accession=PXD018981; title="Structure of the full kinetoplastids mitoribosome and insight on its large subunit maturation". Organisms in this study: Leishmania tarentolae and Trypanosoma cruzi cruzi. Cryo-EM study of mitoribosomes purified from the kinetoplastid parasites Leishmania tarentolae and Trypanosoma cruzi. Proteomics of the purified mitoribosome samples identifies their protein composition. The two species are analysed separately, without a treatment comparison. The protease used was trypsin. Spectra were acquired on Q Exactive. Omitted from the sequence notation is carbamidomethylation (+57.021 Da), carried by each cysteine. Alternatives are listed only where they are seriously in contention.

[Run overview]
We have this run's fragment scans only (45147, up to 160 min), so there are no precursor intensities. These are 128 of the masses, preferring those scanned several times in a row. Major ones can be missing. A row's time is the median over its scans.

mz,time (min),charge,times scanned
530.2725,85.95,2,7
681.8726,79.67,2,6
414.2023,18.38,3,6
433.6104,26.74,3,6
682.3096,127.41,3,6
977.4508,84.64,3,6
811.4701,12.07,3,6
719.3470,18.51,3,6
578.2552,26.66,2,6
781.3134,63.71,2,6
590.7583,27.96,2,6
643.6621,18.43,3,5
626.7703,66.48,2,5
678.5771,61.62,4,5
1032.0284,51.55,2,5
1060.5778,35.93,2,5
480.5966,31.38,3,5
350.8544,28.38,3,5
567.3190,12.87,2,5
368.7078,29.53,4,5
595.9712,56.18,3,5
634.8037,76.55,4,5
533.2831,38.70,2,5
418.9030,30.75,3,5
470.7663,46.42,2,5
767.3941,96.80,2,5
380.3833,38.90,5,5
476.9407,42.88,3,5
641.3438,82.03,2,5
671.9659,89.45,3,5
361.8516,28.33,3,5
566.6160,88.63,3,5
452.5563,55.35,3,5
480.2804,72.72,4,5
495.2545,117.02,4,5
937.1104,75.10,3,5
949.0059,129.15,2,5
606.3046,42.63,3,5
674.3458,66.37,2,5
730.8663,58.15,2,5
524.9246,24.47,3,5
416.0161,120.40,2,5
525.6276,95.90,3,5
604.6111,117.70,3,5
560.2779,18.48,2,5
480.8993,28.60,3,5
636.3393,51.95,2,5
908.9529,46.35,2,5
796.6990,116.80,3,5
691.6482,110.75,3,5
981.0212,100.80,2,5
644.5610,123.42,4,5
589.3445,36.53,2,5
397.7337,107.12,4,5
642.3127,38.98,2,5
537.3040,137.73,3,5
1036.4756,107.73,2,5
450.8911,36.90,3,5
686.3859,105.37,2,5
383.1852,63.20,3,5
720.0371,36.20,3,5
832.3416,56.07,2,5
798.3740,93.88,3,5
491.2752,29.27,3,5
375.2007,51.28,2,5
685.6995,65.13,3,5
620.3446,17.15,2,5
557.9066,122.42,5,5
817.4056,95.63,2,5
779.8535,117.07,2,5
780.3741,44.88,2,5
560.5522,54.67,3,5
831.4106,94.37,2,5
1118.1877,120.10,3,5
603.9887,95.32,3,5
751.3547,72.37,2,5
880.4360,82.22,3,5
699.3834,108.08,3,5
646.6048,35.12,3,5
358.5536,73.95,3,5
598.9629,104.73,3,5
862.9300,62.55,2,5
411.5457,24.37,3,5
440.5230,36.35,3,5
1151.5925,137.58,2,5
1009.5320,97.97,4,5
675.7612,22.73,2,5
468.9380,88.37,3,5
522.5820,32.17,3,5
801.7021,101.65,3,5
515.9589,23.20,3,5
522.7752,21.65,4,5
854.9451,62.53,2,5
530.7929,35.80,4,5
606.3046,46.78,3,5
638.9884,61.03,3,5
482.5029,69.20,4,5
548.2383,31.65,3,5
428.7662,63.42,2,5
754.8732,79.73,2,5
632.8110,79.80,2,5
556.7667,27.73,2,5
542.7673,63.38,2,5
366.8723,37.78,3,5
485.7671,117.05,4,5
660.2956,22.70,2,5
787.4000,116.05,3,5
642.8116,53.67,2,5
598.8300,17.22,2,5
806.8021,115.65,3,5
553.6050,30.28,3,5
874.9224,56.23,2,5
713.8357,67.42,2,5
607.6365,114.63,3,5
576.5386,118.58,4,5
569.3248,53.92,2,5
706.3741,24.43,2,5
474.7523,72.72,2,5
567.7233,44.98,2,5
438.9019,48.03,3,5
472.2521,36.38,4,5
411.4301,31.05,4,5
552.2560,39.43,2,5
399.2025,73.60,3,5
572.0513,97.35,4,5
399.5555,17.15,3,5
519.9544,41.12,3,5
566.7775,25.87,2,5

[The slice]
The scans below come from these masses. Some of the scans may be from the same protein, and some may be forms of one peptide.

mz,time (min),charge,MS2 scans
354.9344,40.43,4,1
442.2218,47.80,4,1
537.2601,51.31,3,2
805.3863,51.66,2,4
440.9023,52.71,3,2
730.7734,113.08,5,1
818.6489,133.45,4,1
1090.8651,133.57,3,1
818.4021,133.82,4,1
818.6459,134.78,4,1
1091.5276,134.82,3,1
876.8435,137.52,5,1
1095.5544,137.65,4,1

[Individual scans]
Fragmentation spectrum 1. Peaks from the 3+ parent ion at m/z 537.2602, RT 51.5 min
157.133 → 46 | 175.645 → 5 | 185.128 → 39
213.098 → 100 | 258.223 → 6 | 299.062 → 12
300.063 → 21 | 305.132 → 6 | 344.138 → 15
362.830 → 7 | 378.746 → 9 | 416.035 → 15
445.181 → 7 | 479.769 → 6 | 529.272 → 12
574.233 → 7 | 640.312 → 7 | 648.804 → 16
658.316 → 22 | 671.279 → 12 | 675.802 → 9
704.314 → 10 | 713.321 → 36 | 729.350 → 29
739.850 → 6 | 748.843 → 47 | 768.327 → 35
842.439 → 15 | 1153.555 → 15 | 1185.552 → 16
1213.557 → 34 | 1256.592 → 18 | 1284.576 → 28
Best hit: IAEAARTEPPETMHG, almost certain
From: a variant or close relative of Uncharacterized protein (ECC02_008699, A0A7J6XVR2, Trypanosoma cruzi)
Ions assigned: a2 at 157.133, b2 at 185.128, y2 at 213.098, y3 at 344.138, y4 at 445.181, y5 at 574.233, y12 2+ at 648.804, y6 at 671.279, y13-H2O 2+ at 704.314, y13 2+ at 713.321, y14 2+ at 748.843, y7 at 768.327, b8 at 842.439

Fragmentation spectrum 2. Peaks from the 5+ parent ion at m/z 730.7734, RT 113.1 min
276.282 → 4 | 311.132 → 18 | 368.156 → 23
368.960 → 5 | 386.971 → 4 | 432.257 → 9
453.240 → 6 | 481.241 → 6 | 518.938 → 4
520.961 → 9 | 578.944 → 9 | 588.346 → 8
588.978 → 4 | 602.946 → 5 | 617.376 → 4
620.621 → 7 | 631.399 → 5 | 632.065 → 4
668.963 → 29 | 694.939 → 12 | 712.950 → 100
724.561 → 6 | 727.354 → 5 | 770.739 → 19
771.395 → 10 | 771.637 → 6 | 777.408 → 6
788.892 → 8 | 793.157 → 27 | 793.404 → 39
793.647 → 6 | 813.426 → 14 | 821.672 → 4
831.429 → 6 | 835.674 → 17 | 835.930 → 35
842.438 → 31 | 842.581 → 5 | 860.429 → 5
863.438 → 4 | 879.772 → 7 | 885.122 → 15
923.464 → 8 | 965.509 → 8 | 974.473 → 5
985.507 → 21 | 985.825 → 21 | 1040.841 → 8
Best hit: [Gln->pyro-Glu]-QAQGISKWDQSQSHRPLPYVERFNPEGVGVTR, highly likely
From: Uncharacterized protein (ECC02_008699, A0A7J6XVR2, Trypanosoma cruzi)
Ions assigned: b3 at 311.132, b4 at 368.156, y4 at 432.257, b5 at 481.241, y6 at 588.346, y20 3+ at 770.739, y21 3+ at 813.426, y22 3+ at 842.438, y23 3+ at 885.122, y24 3+ at 923.464, y17 2+ at 965.509

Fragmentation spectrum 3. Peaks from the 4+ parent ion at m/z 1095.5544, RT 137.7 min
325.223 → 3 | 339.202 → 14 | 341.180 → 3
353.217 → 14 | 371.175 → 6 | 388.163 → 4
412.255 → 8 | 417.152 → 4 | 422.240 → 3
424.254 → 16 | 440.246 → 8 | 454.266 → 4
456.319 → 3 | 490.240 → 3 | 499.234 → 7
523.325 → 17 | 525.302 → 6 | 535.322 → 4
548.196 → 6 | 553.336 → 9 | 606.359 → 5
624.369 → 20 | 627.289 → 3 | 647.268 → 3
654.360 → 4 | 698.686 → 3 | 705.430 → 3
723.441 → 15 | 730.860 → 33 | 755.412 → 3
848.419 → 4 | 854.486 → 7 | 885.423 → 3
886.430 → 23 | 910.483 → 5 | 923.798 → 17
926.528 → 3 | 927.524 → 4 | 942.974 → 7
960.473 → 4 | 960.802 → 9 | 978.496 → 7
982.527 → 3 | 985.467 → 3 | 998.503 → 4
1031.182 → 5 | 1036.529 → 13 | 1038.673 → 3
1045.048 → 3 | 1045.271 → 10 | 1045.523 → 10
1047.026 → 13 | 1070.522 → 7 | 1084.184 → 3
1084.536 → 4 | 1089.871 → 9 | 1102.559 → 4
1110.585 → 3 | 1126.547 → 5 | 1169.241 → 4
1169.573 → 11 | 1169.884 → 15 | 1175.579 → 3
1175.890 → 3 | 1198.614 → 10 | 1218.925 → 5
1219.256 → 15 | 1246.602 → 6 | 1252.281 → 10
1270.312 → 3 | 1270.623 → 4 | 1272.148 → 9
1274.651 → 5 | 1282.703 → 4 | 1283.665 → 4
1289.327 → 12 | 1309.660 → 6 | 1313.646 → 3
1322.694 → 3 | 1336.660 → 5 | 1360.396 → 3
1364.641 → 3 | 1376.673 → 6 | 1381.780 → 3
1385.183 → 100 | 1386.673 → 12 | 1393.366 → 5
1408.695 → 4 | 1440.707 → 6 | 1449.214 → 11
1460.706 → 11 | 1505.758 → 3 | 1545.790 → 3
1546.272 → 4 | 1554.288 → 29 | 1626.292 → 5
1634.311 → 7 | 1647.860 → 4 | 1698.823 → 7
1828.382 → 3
Best hit: VTPAALAVMQQCPLQPEFGFVHALPVDSRDEILQEWER isolated at M+2, almost certain
From: a variant or close relative of Uncharacterized protein (ECC02_008699, A0A7J6XVR2, Trypanosoma cruzi)
Ions assigned: internal PLQ at 339.202, internal TPAA at 341.180, internal PAAL at 353.217, internal CPL at 371.175, internal MQQ at 388.163, a5 at 412.255, internal QQC at 417.152, b5-H2O at 422.240, internal PAALA at 424.254, b5 at 440.246, y3 at 490.240, internal QCPL at 499.234, internal PAALAV at 523.325, b6-H2O at 535.322, internal MQQC at 548.196, b6 at 553.336, b7-H2O at 606.359, b7 at 624.369, b8-H2O at 705.430, b8 at 723.441, y11 2+ at 730.860, y21 3+ at 848.419, b9 at 854.486, y14 2+ at 886.430, y23 3+ at 923.798, y15 2+ at 942.974, y16 2+ at 978.496, b10 at 982.527, y26 3+ at 1036.529, y17 2+ at 1047.026, y8-H2O at 1084.536, y27 3+ at 1089.871, y8 at 1102.559, b11 at 1110.585, y20 2+ at 1198.614, y30 3+ at 1218.925, y30 3+ isotope at 1219.256, b12 at 1270.623, y21 2+ at 1272.148, y22 2+ at 1336.660, y23-NH3 2+ at 1376.673, y23 2+ at 1385.183, y24-NH3 2+ at 1440.707, y24 2+ at 1449.214, y11 at 1460.706, y25 2+ at 1505.758, y26-NH3 2+ at 1545.790, y26 2+ at 1554.288, y27 2+ at 1634.311

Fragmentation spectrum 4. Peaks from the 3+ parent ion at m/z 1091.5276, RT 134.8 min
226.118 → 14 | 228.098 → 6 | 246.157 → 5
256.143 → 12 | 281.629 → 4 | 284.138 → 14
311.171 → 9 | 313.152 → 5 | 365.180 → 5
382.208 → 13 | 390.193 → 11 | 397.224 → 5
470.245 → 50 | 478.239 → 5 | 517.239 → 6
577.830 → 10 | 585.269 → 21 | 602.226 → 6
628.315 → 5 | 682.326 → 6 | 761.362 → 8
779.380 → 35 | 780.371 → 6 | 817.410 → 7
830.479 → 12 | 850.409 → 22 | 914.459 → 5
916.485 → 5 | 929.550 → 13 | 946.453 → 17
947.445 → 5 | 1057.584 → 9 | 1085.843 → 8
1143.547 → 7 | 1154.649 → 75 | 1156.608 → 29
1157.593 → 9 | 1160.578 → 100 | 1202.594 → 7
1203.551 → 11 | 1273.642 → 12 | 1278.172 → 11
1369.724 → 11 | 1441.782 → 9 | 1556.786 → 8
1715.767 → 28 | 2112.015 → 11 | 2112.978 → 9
Best hit: GTSAFAWQWWHTQQPWLPNVAPPDHTGR isolated at M+1, highly likely
From: a variant or close relative of Uncharacterized protein (ECC02_008699, A0A7J6XVR2, Trypanosoma cruzi)
Ions assigned: internal QP at 226.118, b3-H2O at 228.098, y5-H2O 2+ at 284.138, internal PNV at 311.171, internal PNVA at 382.208, y7 2+ at 390.193, internal PWL at 397.224, y4 at 470.245, b6-H2O at 517.239, y5 at 585.269, y6 at 682.326, y7-H2O at 761.362, y7 at 779.380, y8 at 850.409, y11-NH3 at 1143.547, y11 at 1160.578, b20-H2O 2+ at 1202.594, b10-H2O at 1203.551, y12 at 1273.642, y14 at 1556.786, b14 at 1715.767, b17 at 2112.015

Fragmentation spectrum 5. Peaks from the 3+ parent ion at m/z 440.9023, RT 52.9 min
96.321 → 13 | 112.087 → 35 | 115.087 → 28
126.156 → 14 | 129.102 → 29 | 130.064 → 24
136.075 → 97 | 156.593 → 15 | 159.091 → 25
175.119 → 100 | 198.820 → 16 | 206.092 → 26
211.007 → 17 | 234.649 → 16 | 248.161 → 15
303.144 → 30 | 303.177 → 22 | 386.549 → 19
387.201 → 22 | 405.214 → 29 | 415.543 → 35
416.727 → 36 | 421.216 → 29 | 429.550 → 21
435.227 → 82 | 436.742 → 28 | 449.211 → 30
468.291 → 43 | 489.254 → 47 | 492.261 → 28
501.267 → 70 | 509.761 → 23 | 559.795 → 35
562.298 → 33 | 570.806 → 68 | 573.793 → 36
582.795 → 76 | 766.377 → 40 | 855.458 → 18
Best hit: YRELNRWQR, almost certain
From: Uncharacterized protein (ECC02_008699, A0A7J6XVR2, Trypanosoma cruzi)
Ions assigned: immonium R-NH3 at 112.087, immonium Y at 136.075, immonium W at 159.091, y1 at 175.119, b2-NH3 at 303.144, y2 at 303.177, y8 3+ at 386.549, b6 2+ at 416.727, a3 at 421.216, precursor-NH3 3+ at 435.227, y6 2+ at 436.742, b3 at 449.211, y3 at 489.254, y7-H2O 2+ at 492.261, y7 2+ at 501.267, b7 2+ at 509.761, b4 at 562.298, y8-NH3 2+ at 570.806, b8 2+ at 573.793, y6-NH3 at 855.458

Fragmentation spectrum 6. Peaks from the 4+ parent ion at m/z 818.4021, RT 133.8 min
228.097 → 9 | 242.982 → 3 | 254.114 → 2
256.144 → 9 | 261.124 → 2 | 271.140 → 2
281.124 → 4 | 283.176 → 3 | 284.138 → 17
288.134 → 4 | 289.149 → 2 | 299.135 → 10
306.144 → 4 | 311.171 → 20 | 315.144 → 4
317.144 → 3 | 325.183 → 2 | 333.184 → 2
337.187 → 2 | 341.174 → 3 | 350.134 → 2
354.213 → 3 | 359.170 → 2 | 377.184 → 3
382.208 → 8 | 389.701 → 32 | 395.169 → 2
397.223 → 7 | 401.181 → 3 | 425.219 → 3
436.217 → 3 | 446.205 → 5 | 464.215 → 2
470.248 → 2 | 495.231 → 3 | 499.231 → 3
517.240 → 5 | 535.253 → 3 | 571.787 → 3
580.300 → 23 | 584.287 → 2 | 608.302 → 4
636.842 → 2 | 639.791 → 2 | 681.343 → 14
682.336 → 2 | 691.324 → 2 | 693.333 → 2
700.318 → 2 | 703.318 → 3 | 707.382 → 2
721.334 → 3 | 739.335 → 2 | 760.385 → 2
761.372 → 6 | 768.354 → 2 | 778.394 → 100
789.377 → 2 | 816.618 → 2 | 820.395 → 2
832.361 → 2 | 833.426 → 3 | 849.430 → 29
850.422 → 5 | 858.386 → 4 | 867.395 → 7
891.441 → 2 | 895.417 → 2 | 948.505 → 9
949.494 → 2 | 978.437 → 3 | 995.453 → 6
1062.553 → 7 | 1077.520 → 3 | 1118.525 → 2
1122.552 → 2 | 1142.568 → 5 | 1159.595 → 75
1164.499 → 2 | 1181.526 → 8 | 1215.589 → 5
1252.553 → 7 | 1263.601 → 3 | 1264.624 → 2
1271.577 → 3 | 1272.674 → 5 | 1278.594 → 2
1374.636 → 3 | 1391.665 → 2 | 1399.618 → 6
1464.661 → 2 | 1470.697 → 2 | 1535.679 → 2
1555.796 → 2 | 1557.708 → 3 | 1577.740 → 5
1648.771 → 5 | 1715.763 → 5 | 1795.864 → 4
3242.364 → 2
Best hit: GTSAFAWQWWHTQQPWLPNVAPPNHTGR, almost certain
From: a variant or close relative of Uncharacterized protein (ECC02_008699, A0A7J6XVR2, Trypanosoma cruzi)
Ions assigned: b3-H2O at 228.097, y5-NH3 2+ at 284.138, internal SAF-H2O at 288.134, a4 at 289.149, b4-H2O at 299.135, internal SAF at 306.144, internal PNV at 311.171, internal WQ at 315.144, b4 at 317.144, internal LPN at 325.183, y3 at 333.184, y6 2+ at 341.174, internal SAFA at 377.184, internal PNVA at 382.208, y7 2+ at 389.701, internal PWL at 397.223, y8 2+ at 425.219, a5 at 436.217, b5-H2O at 446.205, b5 at 464.215, y4 at 470.248, internal HTQQ at 495.231, b6-H2O at 517.240, b6 at 535.253, y11-NH3 2+ at 571.787, y11 2+ at 580.300, y5 at 584.287, y12 2+ at 636.842, y6 at 681.343, a7 at 693.333, b7-H2O at 703.318, internal PWLPNV at 707.382, b7 at 721.334, y7-H2O at 760.385, y7-NH3 at 761.372, y7 at 778.394, b8-NH3 at 832.361, y15-H2O 2+ at 833.426, y8 at 849.430, b14 2+ at 858.386, y9 at 948.505, y10 at 1062.553, y11-NH3 at 1142.568, y11 at 1159.595, y12 at 1272.674, y14 at 1555.796, b14 at 1715.763

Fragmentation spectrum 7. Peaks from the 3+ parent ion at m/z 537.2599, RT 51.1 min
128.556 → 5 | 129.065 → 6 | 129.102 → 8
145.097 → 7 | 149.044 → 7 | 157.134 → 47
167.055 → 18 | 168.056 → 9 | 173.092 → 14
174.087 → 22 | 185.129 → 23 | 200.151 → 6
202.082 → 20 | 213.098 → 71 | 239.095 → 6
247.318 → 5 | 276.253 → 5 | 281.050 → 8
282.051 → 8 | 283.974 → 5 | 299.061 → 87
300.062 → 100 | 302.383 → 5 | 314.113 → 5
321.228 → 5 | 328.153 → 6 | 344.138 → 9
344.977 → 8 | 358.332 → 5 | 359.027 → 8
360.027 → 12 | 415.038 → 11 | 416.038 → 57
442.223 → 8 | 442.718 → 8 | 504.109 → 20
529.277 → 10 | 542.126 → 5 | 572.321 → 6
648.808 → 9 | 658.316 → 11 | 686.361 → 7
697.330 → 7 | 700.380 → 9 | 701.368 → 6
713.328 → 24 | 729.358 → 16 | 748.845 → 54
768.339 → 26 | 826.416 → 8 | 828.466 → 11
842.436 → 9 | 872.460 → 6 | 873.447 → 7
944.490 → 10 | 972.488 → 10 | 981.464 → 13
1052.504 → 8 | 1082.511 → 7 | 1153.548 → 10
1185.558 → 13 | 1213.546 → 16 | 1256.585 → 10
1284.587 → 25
Same precursor as scan 1 and at about the same time. Shared peaks include scan 1's b2, b8, y2, y3, y7, y12 2+, y13 2+ and y14 2+.
Best hit: IAEAARTEPPETMHG, highly likely
From: a variant or close relative of Uncharacterized protein (ECC02_008699, A0A7J6XVR2, Trypanosoma cruzi)
Ions assigned: a2 at 157.134, b2 at 185.129, y2 at 213.098, internal TEP at 328.153, y3 at 344.138, y12 2+ at 648.808, y13 2+ at 713.328, y14 2+ at 748.845, y7 at 768.339, b8 at 842.436

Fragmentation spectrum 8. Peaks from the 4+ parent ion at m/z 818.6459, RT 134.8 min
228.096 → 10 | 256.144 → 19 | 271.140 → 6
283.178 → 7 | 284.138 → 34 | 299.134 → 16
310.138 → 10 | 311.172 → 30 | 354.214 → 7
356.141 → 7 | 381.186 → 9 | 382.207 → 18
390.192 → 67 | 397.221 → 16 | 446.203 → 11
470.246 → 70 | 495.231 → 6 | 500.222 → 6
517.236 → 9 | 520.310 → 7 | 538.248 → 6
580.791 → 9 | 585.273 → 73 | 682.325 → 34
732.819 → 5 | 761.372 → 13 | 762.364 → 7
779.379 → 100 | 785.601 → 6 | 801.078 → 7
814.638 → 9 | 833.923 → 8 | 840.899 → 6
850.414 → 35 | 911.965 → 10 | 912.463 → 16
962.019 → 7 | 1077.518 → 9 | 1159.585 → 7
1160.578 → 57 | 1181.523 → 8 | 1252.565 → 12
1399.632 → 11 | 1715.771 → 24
Best hit: GTSAFAWQWWHTQQPWLPNVAPPDHTGR, highly likely
From: a variant or close relative of Uncharacterized protein (ECC02_008699, A0A7J6XVR2, Trypanosoma cruzi)
Ions assigned: b3-H2O at 228.096, internal PW-CO at 256.144, internal PW at 284.138, b4-H2O at 299.134, internal PPD at 310.138, internal PNV at 311.172, y7-H2O 2+ at 381.186, internal PNVA at 382.207, y7 2+ at 390.192, internal PWL at 397.221, b5-H2O at 446.203, y4 at 470.246, internal HTQQ at 495.231, b6-H2O at 517.236, y11 2+ at 580.791, y5 at 585.273, y6 at 682.325, y7-H2O at 761.372, y7 at 779.379, y15-H2O 2+ at 833.923, y8 at 850.414, y11 at 1160.578, b14 at 1715.771

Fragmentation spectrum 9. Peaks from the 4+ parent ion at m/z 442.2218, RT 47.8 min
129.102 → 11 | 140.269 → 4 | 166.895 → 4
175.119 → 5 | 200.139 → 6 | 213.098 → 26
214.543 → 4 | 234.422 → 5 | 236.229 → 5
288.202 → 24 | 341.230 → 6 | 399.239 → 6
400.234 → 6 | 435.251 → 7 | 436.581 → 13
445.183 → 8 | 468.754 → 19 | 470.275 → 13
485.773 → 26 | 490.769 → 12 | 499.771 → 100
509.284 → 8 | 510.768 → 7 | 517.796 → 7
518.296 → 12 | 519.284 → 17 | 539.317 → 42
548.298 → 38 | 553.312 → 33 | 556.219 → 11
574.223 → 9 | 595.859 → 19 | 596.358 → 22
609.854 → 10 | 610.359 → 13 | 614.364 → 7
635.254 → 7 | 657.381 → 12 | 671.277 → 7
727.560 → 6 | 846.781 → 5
Compared with scan 1, this peptide measures about 156.10 Da heavier. Recurring here: that scan's y2, y4, y5 and y6. Moved by the same mass: that scan's b2 to 341.230 (b3 here).
Best hit: RIAEAARTEPPETMHG, almost certain
From: a variant or close relative of Uncharacterized protein (ECC02_008699, A0A7J6XVR2, Trypanosoma cruzi)
Ions assigned: y2 at 213.098, b3 at 341.230, b8 2+ at 435.251, y4 at 445.183, b4 at 470.275, b9-H2O 2+ at 490.769, b9 2+ at 499.771, b10 2+ at 548.298, y5-H2O at 556.219, y5 at 574.223, y6 at 671.277

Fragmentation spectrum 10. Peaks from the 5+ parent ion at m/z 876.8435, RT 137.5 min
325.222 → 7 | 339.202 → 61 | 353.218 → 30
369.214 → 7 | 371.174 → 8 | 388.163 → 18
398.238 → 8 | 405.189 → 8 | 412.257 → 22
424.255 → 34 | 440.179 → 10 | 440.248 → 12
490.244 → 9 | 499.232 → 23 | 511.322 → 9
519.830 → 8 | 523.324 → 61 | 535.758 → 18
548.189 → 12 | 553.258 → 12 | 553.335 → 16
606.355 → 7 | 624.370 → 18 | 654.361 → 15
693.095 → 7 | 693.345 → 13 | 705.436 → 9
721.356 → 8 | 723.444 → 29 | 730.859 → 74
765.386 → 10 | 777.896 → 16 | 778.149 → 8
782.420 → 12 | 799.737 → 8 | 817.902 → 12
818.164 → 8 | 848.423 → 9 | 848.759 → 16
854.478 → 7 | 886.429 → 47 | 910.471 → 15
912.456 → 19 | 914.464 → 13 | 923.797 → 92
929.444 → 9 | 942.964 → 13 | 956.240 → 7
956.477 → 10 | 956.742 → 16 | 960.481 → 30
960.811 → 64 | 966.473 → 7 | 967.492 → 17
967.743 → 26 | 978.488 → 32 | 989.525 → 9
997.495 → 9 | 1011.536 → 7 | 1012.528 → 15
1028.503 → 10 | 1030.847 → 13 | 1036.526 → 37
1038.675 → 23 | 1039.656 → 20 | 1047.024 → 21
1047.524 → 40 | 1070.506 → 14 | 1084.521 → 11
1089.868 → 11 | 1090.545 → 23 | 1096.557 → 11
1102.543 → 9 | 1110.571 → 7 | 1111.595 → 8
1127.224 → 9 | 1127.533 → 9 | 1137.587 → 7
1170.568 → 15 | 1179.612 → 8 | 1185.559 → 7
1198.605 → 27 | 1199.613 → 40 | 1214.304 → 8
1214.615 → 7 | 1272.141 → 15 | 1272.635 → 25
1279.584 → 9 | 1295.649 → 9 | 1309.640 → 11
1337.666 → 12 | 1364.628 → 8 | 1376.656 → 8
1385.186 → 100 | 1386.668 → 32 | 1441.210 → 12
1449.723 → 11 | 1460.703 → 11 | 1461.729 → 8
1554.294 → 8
Best hit: VTPAALAVMQQCPLQPEFGFVHALPVDSRDEILQEWER isolated at M+3, highly likely
From: a variant or close relative of Uncharacterized protein (ECC02_008699, A0A7J6XVR2, Trypanosoma cruzi)
Ions assigned: internal PLQ at 339.202, internal PAAL at 353.218, b4 at 369.214, internal CPL at 371.174, internal MQQ at 388.163, a5 at 412.257, internal PAALA at 424.255, b5 at 440.248, y3 at 490.244, internal QCPL at 499.232, internal PAALAV at 523.324, b6 at 553.335, b7-H2O at 606.355, b7 at 624.370, b8-H2O at 705.436, b8 at 723.444, y11 2+ at 730.859, y21 3+ at 848.423, y21 3+ isotope at 848.759, b9 at 854.478, y14 2+ at 886.429, y23 3+ at 923.797, y15 2+ at 942.964, y7-NH3 at 956.477, y24 3+ at 966.473, y16 2+ at 978.488, y26 3+ at 1036.526, y17 2+ at 1047.024, y17 2+ isotope at 1047.524, y8-H2O at 1084.521, y27 3+ at 1089.868, y18 2+ at 1096.557, y8 at 1102.543, y20 2+ at 1198.605, y21 2+ at 1272.141, y21 2+ isotope at 1272.635, y23-NH3 2+ at 1376.656, y23 2+ at 1385.186, y11 at 1460.703, y26 2+ at 1554.294

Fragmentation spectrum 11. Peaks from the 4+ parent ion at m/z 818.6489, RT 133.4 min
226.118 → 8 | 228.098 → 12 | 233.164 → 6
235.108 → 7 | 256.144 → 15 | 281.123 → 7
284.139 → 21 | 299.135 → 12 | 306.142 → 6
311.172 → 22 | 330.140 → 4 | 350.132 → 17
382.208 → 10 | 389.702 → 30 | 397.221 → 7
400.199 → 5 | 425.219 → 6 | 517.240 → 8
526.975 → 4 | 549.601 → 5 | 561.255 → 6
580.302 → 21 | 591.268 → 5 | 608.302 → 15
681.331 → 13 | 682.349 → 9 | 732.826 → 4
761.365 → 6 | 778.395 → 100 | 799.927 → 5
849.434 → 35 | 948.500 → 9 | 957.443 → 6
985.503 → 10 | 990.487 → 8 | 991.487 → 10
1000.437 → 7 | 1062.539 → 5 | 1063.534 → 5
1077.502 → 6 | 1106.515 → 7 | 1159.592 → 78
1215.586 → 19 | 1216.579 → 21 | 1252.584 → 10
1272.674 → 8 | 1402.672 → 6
Best hit: GTSAFAWQWWHTQQPWLPNVAPPNHTGR isolated at M+1, more likely than not; GTSAFAWQ[Deamidated]WWHTQQPWLPNVAPPNHTGR, less likely; GTSAFAWQWWHTQ[Deamidated]QPWLPNVAPPNHTGR, less likely; GTSAFAWQWWHTQQ[Deamidated]PWLPNVAPPNHTGR, less likely
The extra dalton could be deamidation or an isotope peak.
From: a variant or close relative of Uncharacterized protein (ECC02_008699, A0A7J6XVR2, Trypanosoma cruzi)
Ions assigned (top candidate): internal QP at 226.118, b3-H2O at 228.098, y5-NH3 2+ at 284.139, b4-H2O at 299.135, internal SAF at 306.142, internal PNV at 311.172, internal PNVA at 382.208, y7 2+ at 389.702, internal PWL at 397.221, y8 2+ at 425.219, b6-H2O at 517.240, y11 2+ at 580.302, y6 at 681.331, y7-NH3 at 761.365, y7 at 778.395, y8 at 849.434, y9 at 948.500, y10 at 1062.539, y10 isotope at 1063.534, y11 at 1159.592, y12 at 1272.674

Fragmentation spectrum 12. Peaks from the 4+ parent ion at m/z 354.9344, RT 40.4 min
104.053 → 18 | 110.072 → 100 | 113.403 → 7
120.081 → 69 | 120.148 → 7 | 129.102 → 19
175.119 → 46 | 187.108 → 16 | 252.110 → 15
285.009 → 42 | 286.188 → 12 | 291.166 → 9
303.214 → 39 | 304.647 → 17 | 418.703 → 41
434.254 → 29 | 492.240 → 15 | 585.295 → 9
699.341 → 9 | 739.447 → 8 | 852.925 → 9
Best hit: HNAERVEFMKR, almost certain
From: a variant or close relative of Uncharacterized protein (ECC02_008699, A0A7J6XVR2, Trypanosoma cruzi)
Ions assigned: immonium M at 104.053, immonium H at 110.072, immonium F at 120.081, y1 at 175.119, b2 at 252.110, y2-NH3 at 286.188, y4 2+ at 291.166, y2 at 303.214, b5 2+ at 304.647, b7 2+ at 418.703, y3 at 434.254, b8 2+ at 492.240

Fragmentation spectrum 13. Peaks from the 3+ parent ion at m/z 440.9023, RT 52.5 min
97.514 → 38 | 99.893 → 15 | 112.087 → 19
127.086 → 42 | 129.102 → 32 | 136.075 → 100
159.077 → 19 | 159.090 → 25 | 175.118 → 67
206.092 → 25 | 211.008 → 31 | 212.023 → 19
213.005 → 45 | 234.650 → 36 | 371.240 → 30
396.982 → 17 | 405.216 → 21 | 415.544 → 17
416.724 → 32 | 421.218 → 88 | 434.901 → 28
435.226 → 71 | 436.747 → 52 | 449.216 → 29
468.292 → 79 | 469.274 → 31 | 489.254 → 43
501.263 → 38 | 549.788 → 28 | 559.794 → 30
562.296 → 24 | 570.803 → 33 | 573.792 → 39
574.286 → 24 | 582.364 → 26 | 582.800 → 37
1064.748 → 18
The same precursor as scan 5 and at about the same time. Recurring here: scan 5's b3, b4, b6 2+, b8 2+, y1, y3, y6 2+ and y7 2+.
Best hit: YRELNRWQR, almost certain
From: Uncharacterized protein (ECC02_008699, A0A7J6XVR2, Trypanosoma cruzi)
Ions assigned: immonium R-NH3 at 112.087, immonium Y at 136.075, immonium W at 159.090, y1 at 175.118, b6 2+ at 416.724, a3 at 421.218, precursor-H2O 3+ at 434.901, precursor-NH3 3+ at 435.226, y6 2+ at 436.747, b3 at 449.216, y3 at 489.254, y7 2+ at 501.263, b4 at 562.296, y8-NH3 2+ at 570.803, b8 2+ at 573.792

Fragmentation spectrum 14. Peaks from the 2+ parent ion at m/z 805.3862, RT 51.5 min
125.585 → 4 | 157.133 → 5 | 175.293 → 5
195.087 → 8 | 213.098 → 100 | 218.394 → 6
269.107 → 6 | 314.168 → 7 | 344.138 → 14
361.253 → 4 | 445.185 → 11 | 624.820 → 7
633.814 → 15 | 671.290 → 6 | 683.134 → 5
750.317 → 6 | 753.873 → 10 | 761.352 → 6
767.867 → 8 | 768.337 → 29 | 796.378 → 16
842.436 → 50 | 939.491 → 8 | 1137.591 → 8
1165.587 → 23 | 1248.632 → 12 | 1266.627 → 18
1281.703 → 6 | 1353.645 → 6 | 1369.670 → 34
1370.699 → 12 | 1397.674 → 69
The same neutral mass as scan 7, in a different charge state and at about the same time. Shared peaks include scan 7's b8, y2, y3 and y7.
Best hit: IAEAARTEPPETMHG, almost certain
From: a variant or close relative of Uncharacterized protein (ECC02_008699, A0A7J6XVR2, Trypanosoma cruzi)
Ions assigned: a2 at 157.133, y2-H2O at 195.087, y2 at 213.098, internal MH at 269.107, b3 at 314.168, y3 at 344.138, y4 at 445.185, b12-H2O 2+ at 624.820, b12 2+ at 633.814, y6 at 671.290, y7-H2O at 750.317, b14 2+ at 767.867, y7 at 768.337, precursor-H2O 2+ at 796.378, b8 at 842.436, b9 at 939.491, a11 at 1137.591, b11 at 1165.587, b12-H2O at 1248.632, b12 at 1266.627, a13 at 1369.670, b13 at 1397.674

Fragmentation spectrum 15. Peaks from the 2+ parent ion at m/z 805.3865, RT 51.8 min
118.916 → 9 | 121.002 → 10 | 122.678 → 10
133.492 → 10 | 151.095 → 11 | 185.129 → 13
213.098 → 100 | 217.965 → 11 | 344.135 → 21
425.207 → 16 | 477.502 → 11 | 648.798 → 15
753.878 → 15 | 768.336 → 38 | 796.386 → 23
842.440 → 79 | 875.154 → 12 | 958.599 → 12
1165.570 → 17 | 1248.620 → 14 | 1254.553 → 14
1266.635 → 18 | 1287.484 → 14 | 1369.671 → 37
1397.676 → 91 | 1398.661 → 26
The same neutral mass as scan 1, at another charge and at about the same time. Recurring here: that scan's b2, b8, y2, y3, y7 and y12 2+.
Best hit: IAEAARTEPPETMHG, highly likely
From: a variant or close relative of Uncharacterized protein (ECC02_008699, A0A7J6XVR2, Trypanosoma cruzi)
Ions assigned: b2 at 185.129, y2 at 213.098, y3 at 344.135, internal TEPP at 425.207, y12 2+ at 648.798, y7 at 768.336, precursor-H2O 2+ at 796.386, b8 at 842.440, b12-H2O at 1248.620, b12 at 1266.635, a13 at 1369.671, b13 at 1397.676

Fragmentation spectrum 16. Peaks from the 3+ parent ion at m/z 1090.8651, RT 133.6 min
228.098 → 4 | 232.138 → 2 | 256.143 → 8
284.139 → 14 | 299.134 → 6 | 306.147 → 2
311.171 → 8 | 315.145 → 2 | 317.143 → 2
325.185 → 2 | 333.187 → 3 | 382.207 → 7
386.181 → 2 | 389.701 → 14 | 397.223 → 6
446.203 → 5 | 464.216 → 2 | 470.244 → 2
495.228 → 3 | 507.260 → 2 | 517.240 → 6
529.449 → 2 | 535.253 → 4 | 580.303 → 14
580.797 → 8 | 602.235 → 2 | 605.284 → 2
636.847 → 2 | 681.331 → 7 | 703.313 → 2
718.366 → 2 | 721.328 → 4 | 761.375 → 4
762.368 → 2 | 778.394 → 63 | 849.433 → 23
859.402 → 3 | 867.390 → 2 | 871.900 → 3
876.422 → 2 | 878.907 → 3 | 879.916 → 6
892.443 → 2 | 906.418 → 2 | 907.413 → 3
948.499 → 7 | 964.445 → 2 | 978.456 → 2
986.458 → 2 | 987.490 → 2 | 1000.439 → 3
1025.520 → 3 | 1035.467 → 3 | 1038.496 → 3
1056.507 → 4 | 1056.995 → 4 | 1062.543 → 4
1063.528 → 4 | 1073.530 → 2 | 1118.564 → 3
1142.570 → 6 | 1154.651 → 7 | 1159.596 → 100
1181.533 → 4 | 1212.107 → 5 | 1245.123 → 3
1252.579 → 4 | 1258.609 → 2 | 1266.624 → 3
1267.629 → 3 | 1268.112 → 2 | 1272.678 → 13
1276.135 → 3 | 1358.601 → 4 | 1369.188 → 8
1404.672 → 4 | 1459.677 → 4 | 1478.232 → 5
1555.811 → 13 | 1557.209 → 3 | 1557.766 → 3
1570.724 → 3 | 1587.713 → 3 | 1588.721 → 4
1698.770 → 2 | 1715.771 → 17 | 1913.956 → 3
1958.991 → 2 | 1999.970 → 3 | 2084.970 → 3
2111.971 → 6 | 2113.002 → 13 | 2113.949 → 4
The same neutral mass as scan 6, at another charge and at about the same time. Recurring here: scan 6's y8, y9, y10, y11, y11 2+, y12, y12 2+ and y14.
Best hit: GTSAFAWQWWHTQQPWLPNVAPPNHTGR, almost certain
From: a variant or close relative of Uncharacterized protein (ECC02_008699, A0A7J6XVR2, Trypanosoma cruzi)
Ions assigned: b3-H2O at 228.098, y2 at 232.138, y5-NH3 2+ at 284.139, b4-H2O at 299.134, internal SAF at 306.147, internal PNV at 311.171, internal WQ at 315.145, b4 at 317.143, internal LPN at 325.185, y3 at 333.187, internal PNVA at 382.207, internal AWQ at 386.181, y7 2+ at 389.701, internal PWL at 397.223, b5-H2O at 446.203, b5 at 464.216, y4 at 470.244, internal HTQQ at 495.228, b6-H2O at 517.240, b6 at 535.253, y11 2+ at 580.303, y12 2+ at 636.847, b7-H2O at 703.313, b7 at 721.328, y7-NH3 at 761.375, y7 at 778.394, y8 at 849.433, y9 at 948.499, y18 2+ at 1025.520, b9 at 1035.467, b17 2+ at 1056.507, y10 at 1062.543, y19 2+ at 1118.564, y11-NH3 at 1142.570, y11 at 1159.596, y21-H2O 2+ at 1266.624, y12 at 1272.678, b11 at 1358.601, y14 at 1555.811, b13 at 1587.713, b13 isotope at 1588.721, b14 at 1715.771, b17 at 2111.971

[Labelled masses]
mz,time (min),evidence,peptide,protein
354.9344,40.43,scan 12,HNAERVEFMKR,a variant or close relative of Uncharacterized protein (A0A7J6XVR2)
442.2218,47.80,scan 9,RIAEAARTEPPETMHG,a variant or close relative of Uncharacterized protein (A0A7J6XVR2)
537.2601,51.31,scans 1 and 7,IAEAARTEPPETMHG,a variant or close relative of Uncharacterized protein (A0A7J6XVR2)
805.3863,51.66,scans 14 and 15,IAEAARTEPPETMHG,a variant or close relative of Uncharacterized protein (A0A7J6XVR2)
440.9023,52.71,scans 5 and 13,YRELNRWQR,Uncharacterized protein (A0A7J6XVR2)
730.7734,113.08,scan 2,[Gln->pyro-Glu]-QAQGISKWDQSQSHRPLPYVERFNPEGVGVTR,Uncharacterized protein (A0A7J6XVR2)
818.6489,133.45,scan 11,GTSAFAWQWWHTQQPWLPNVAPPNHTGR isolated at M+1 (uncertain),a variant or close relative of Uncharacterized protein (A0A7J6XVR2)
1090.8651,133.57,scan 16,GTSAFAWQWWHTQQPWLPNVAPPNHTGR,a variant or close relative of Uncharacterized protein (A0A7J6XVR2)
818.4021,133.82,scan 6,GTSAFAWQWWHTQQPWLPNVAPPNHTGR,a variant or close relative of Uncharacterized protein (A0A7J6XVR2)
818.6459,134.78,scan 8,GTSAFAWQWWHTQQPWLPNVAPPDHTGR,a variant or close relative of Uncharacterized protein (A0A7J6XVR2)
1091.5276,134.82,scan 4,GTSAFAWQWWHTQQPWLPNVAPPDHTGR isolated at M+1,a variant or close relative of Uncharacterized protein (A0A7J6XVR2)
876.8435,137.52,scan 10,VTPAALAVMQQCPLQPEFGFVHALPVDSRDEILQEWER isolated at M+3,a variant or close relative of Uncharacterized protein (A0A7J6XVR2)
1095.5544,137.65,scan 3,VTPAALAVMQQCPLQPEFGFVHALPVDSRDEILQEWER isolated at M+2,a variant or close relative of Uncharacterized protein (A0A7J6XVR2)

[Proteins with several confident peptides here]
- Scans 1, 2, 3, 4, 5, 6, 7, 8, 9, 10, 11, 12, 13, 14, 15 and 16: 8 peptides of Uncharacterized protein (ECC02_008699, A0A7J6XVR2, Trypanosoma cruzi) or of its close relatives.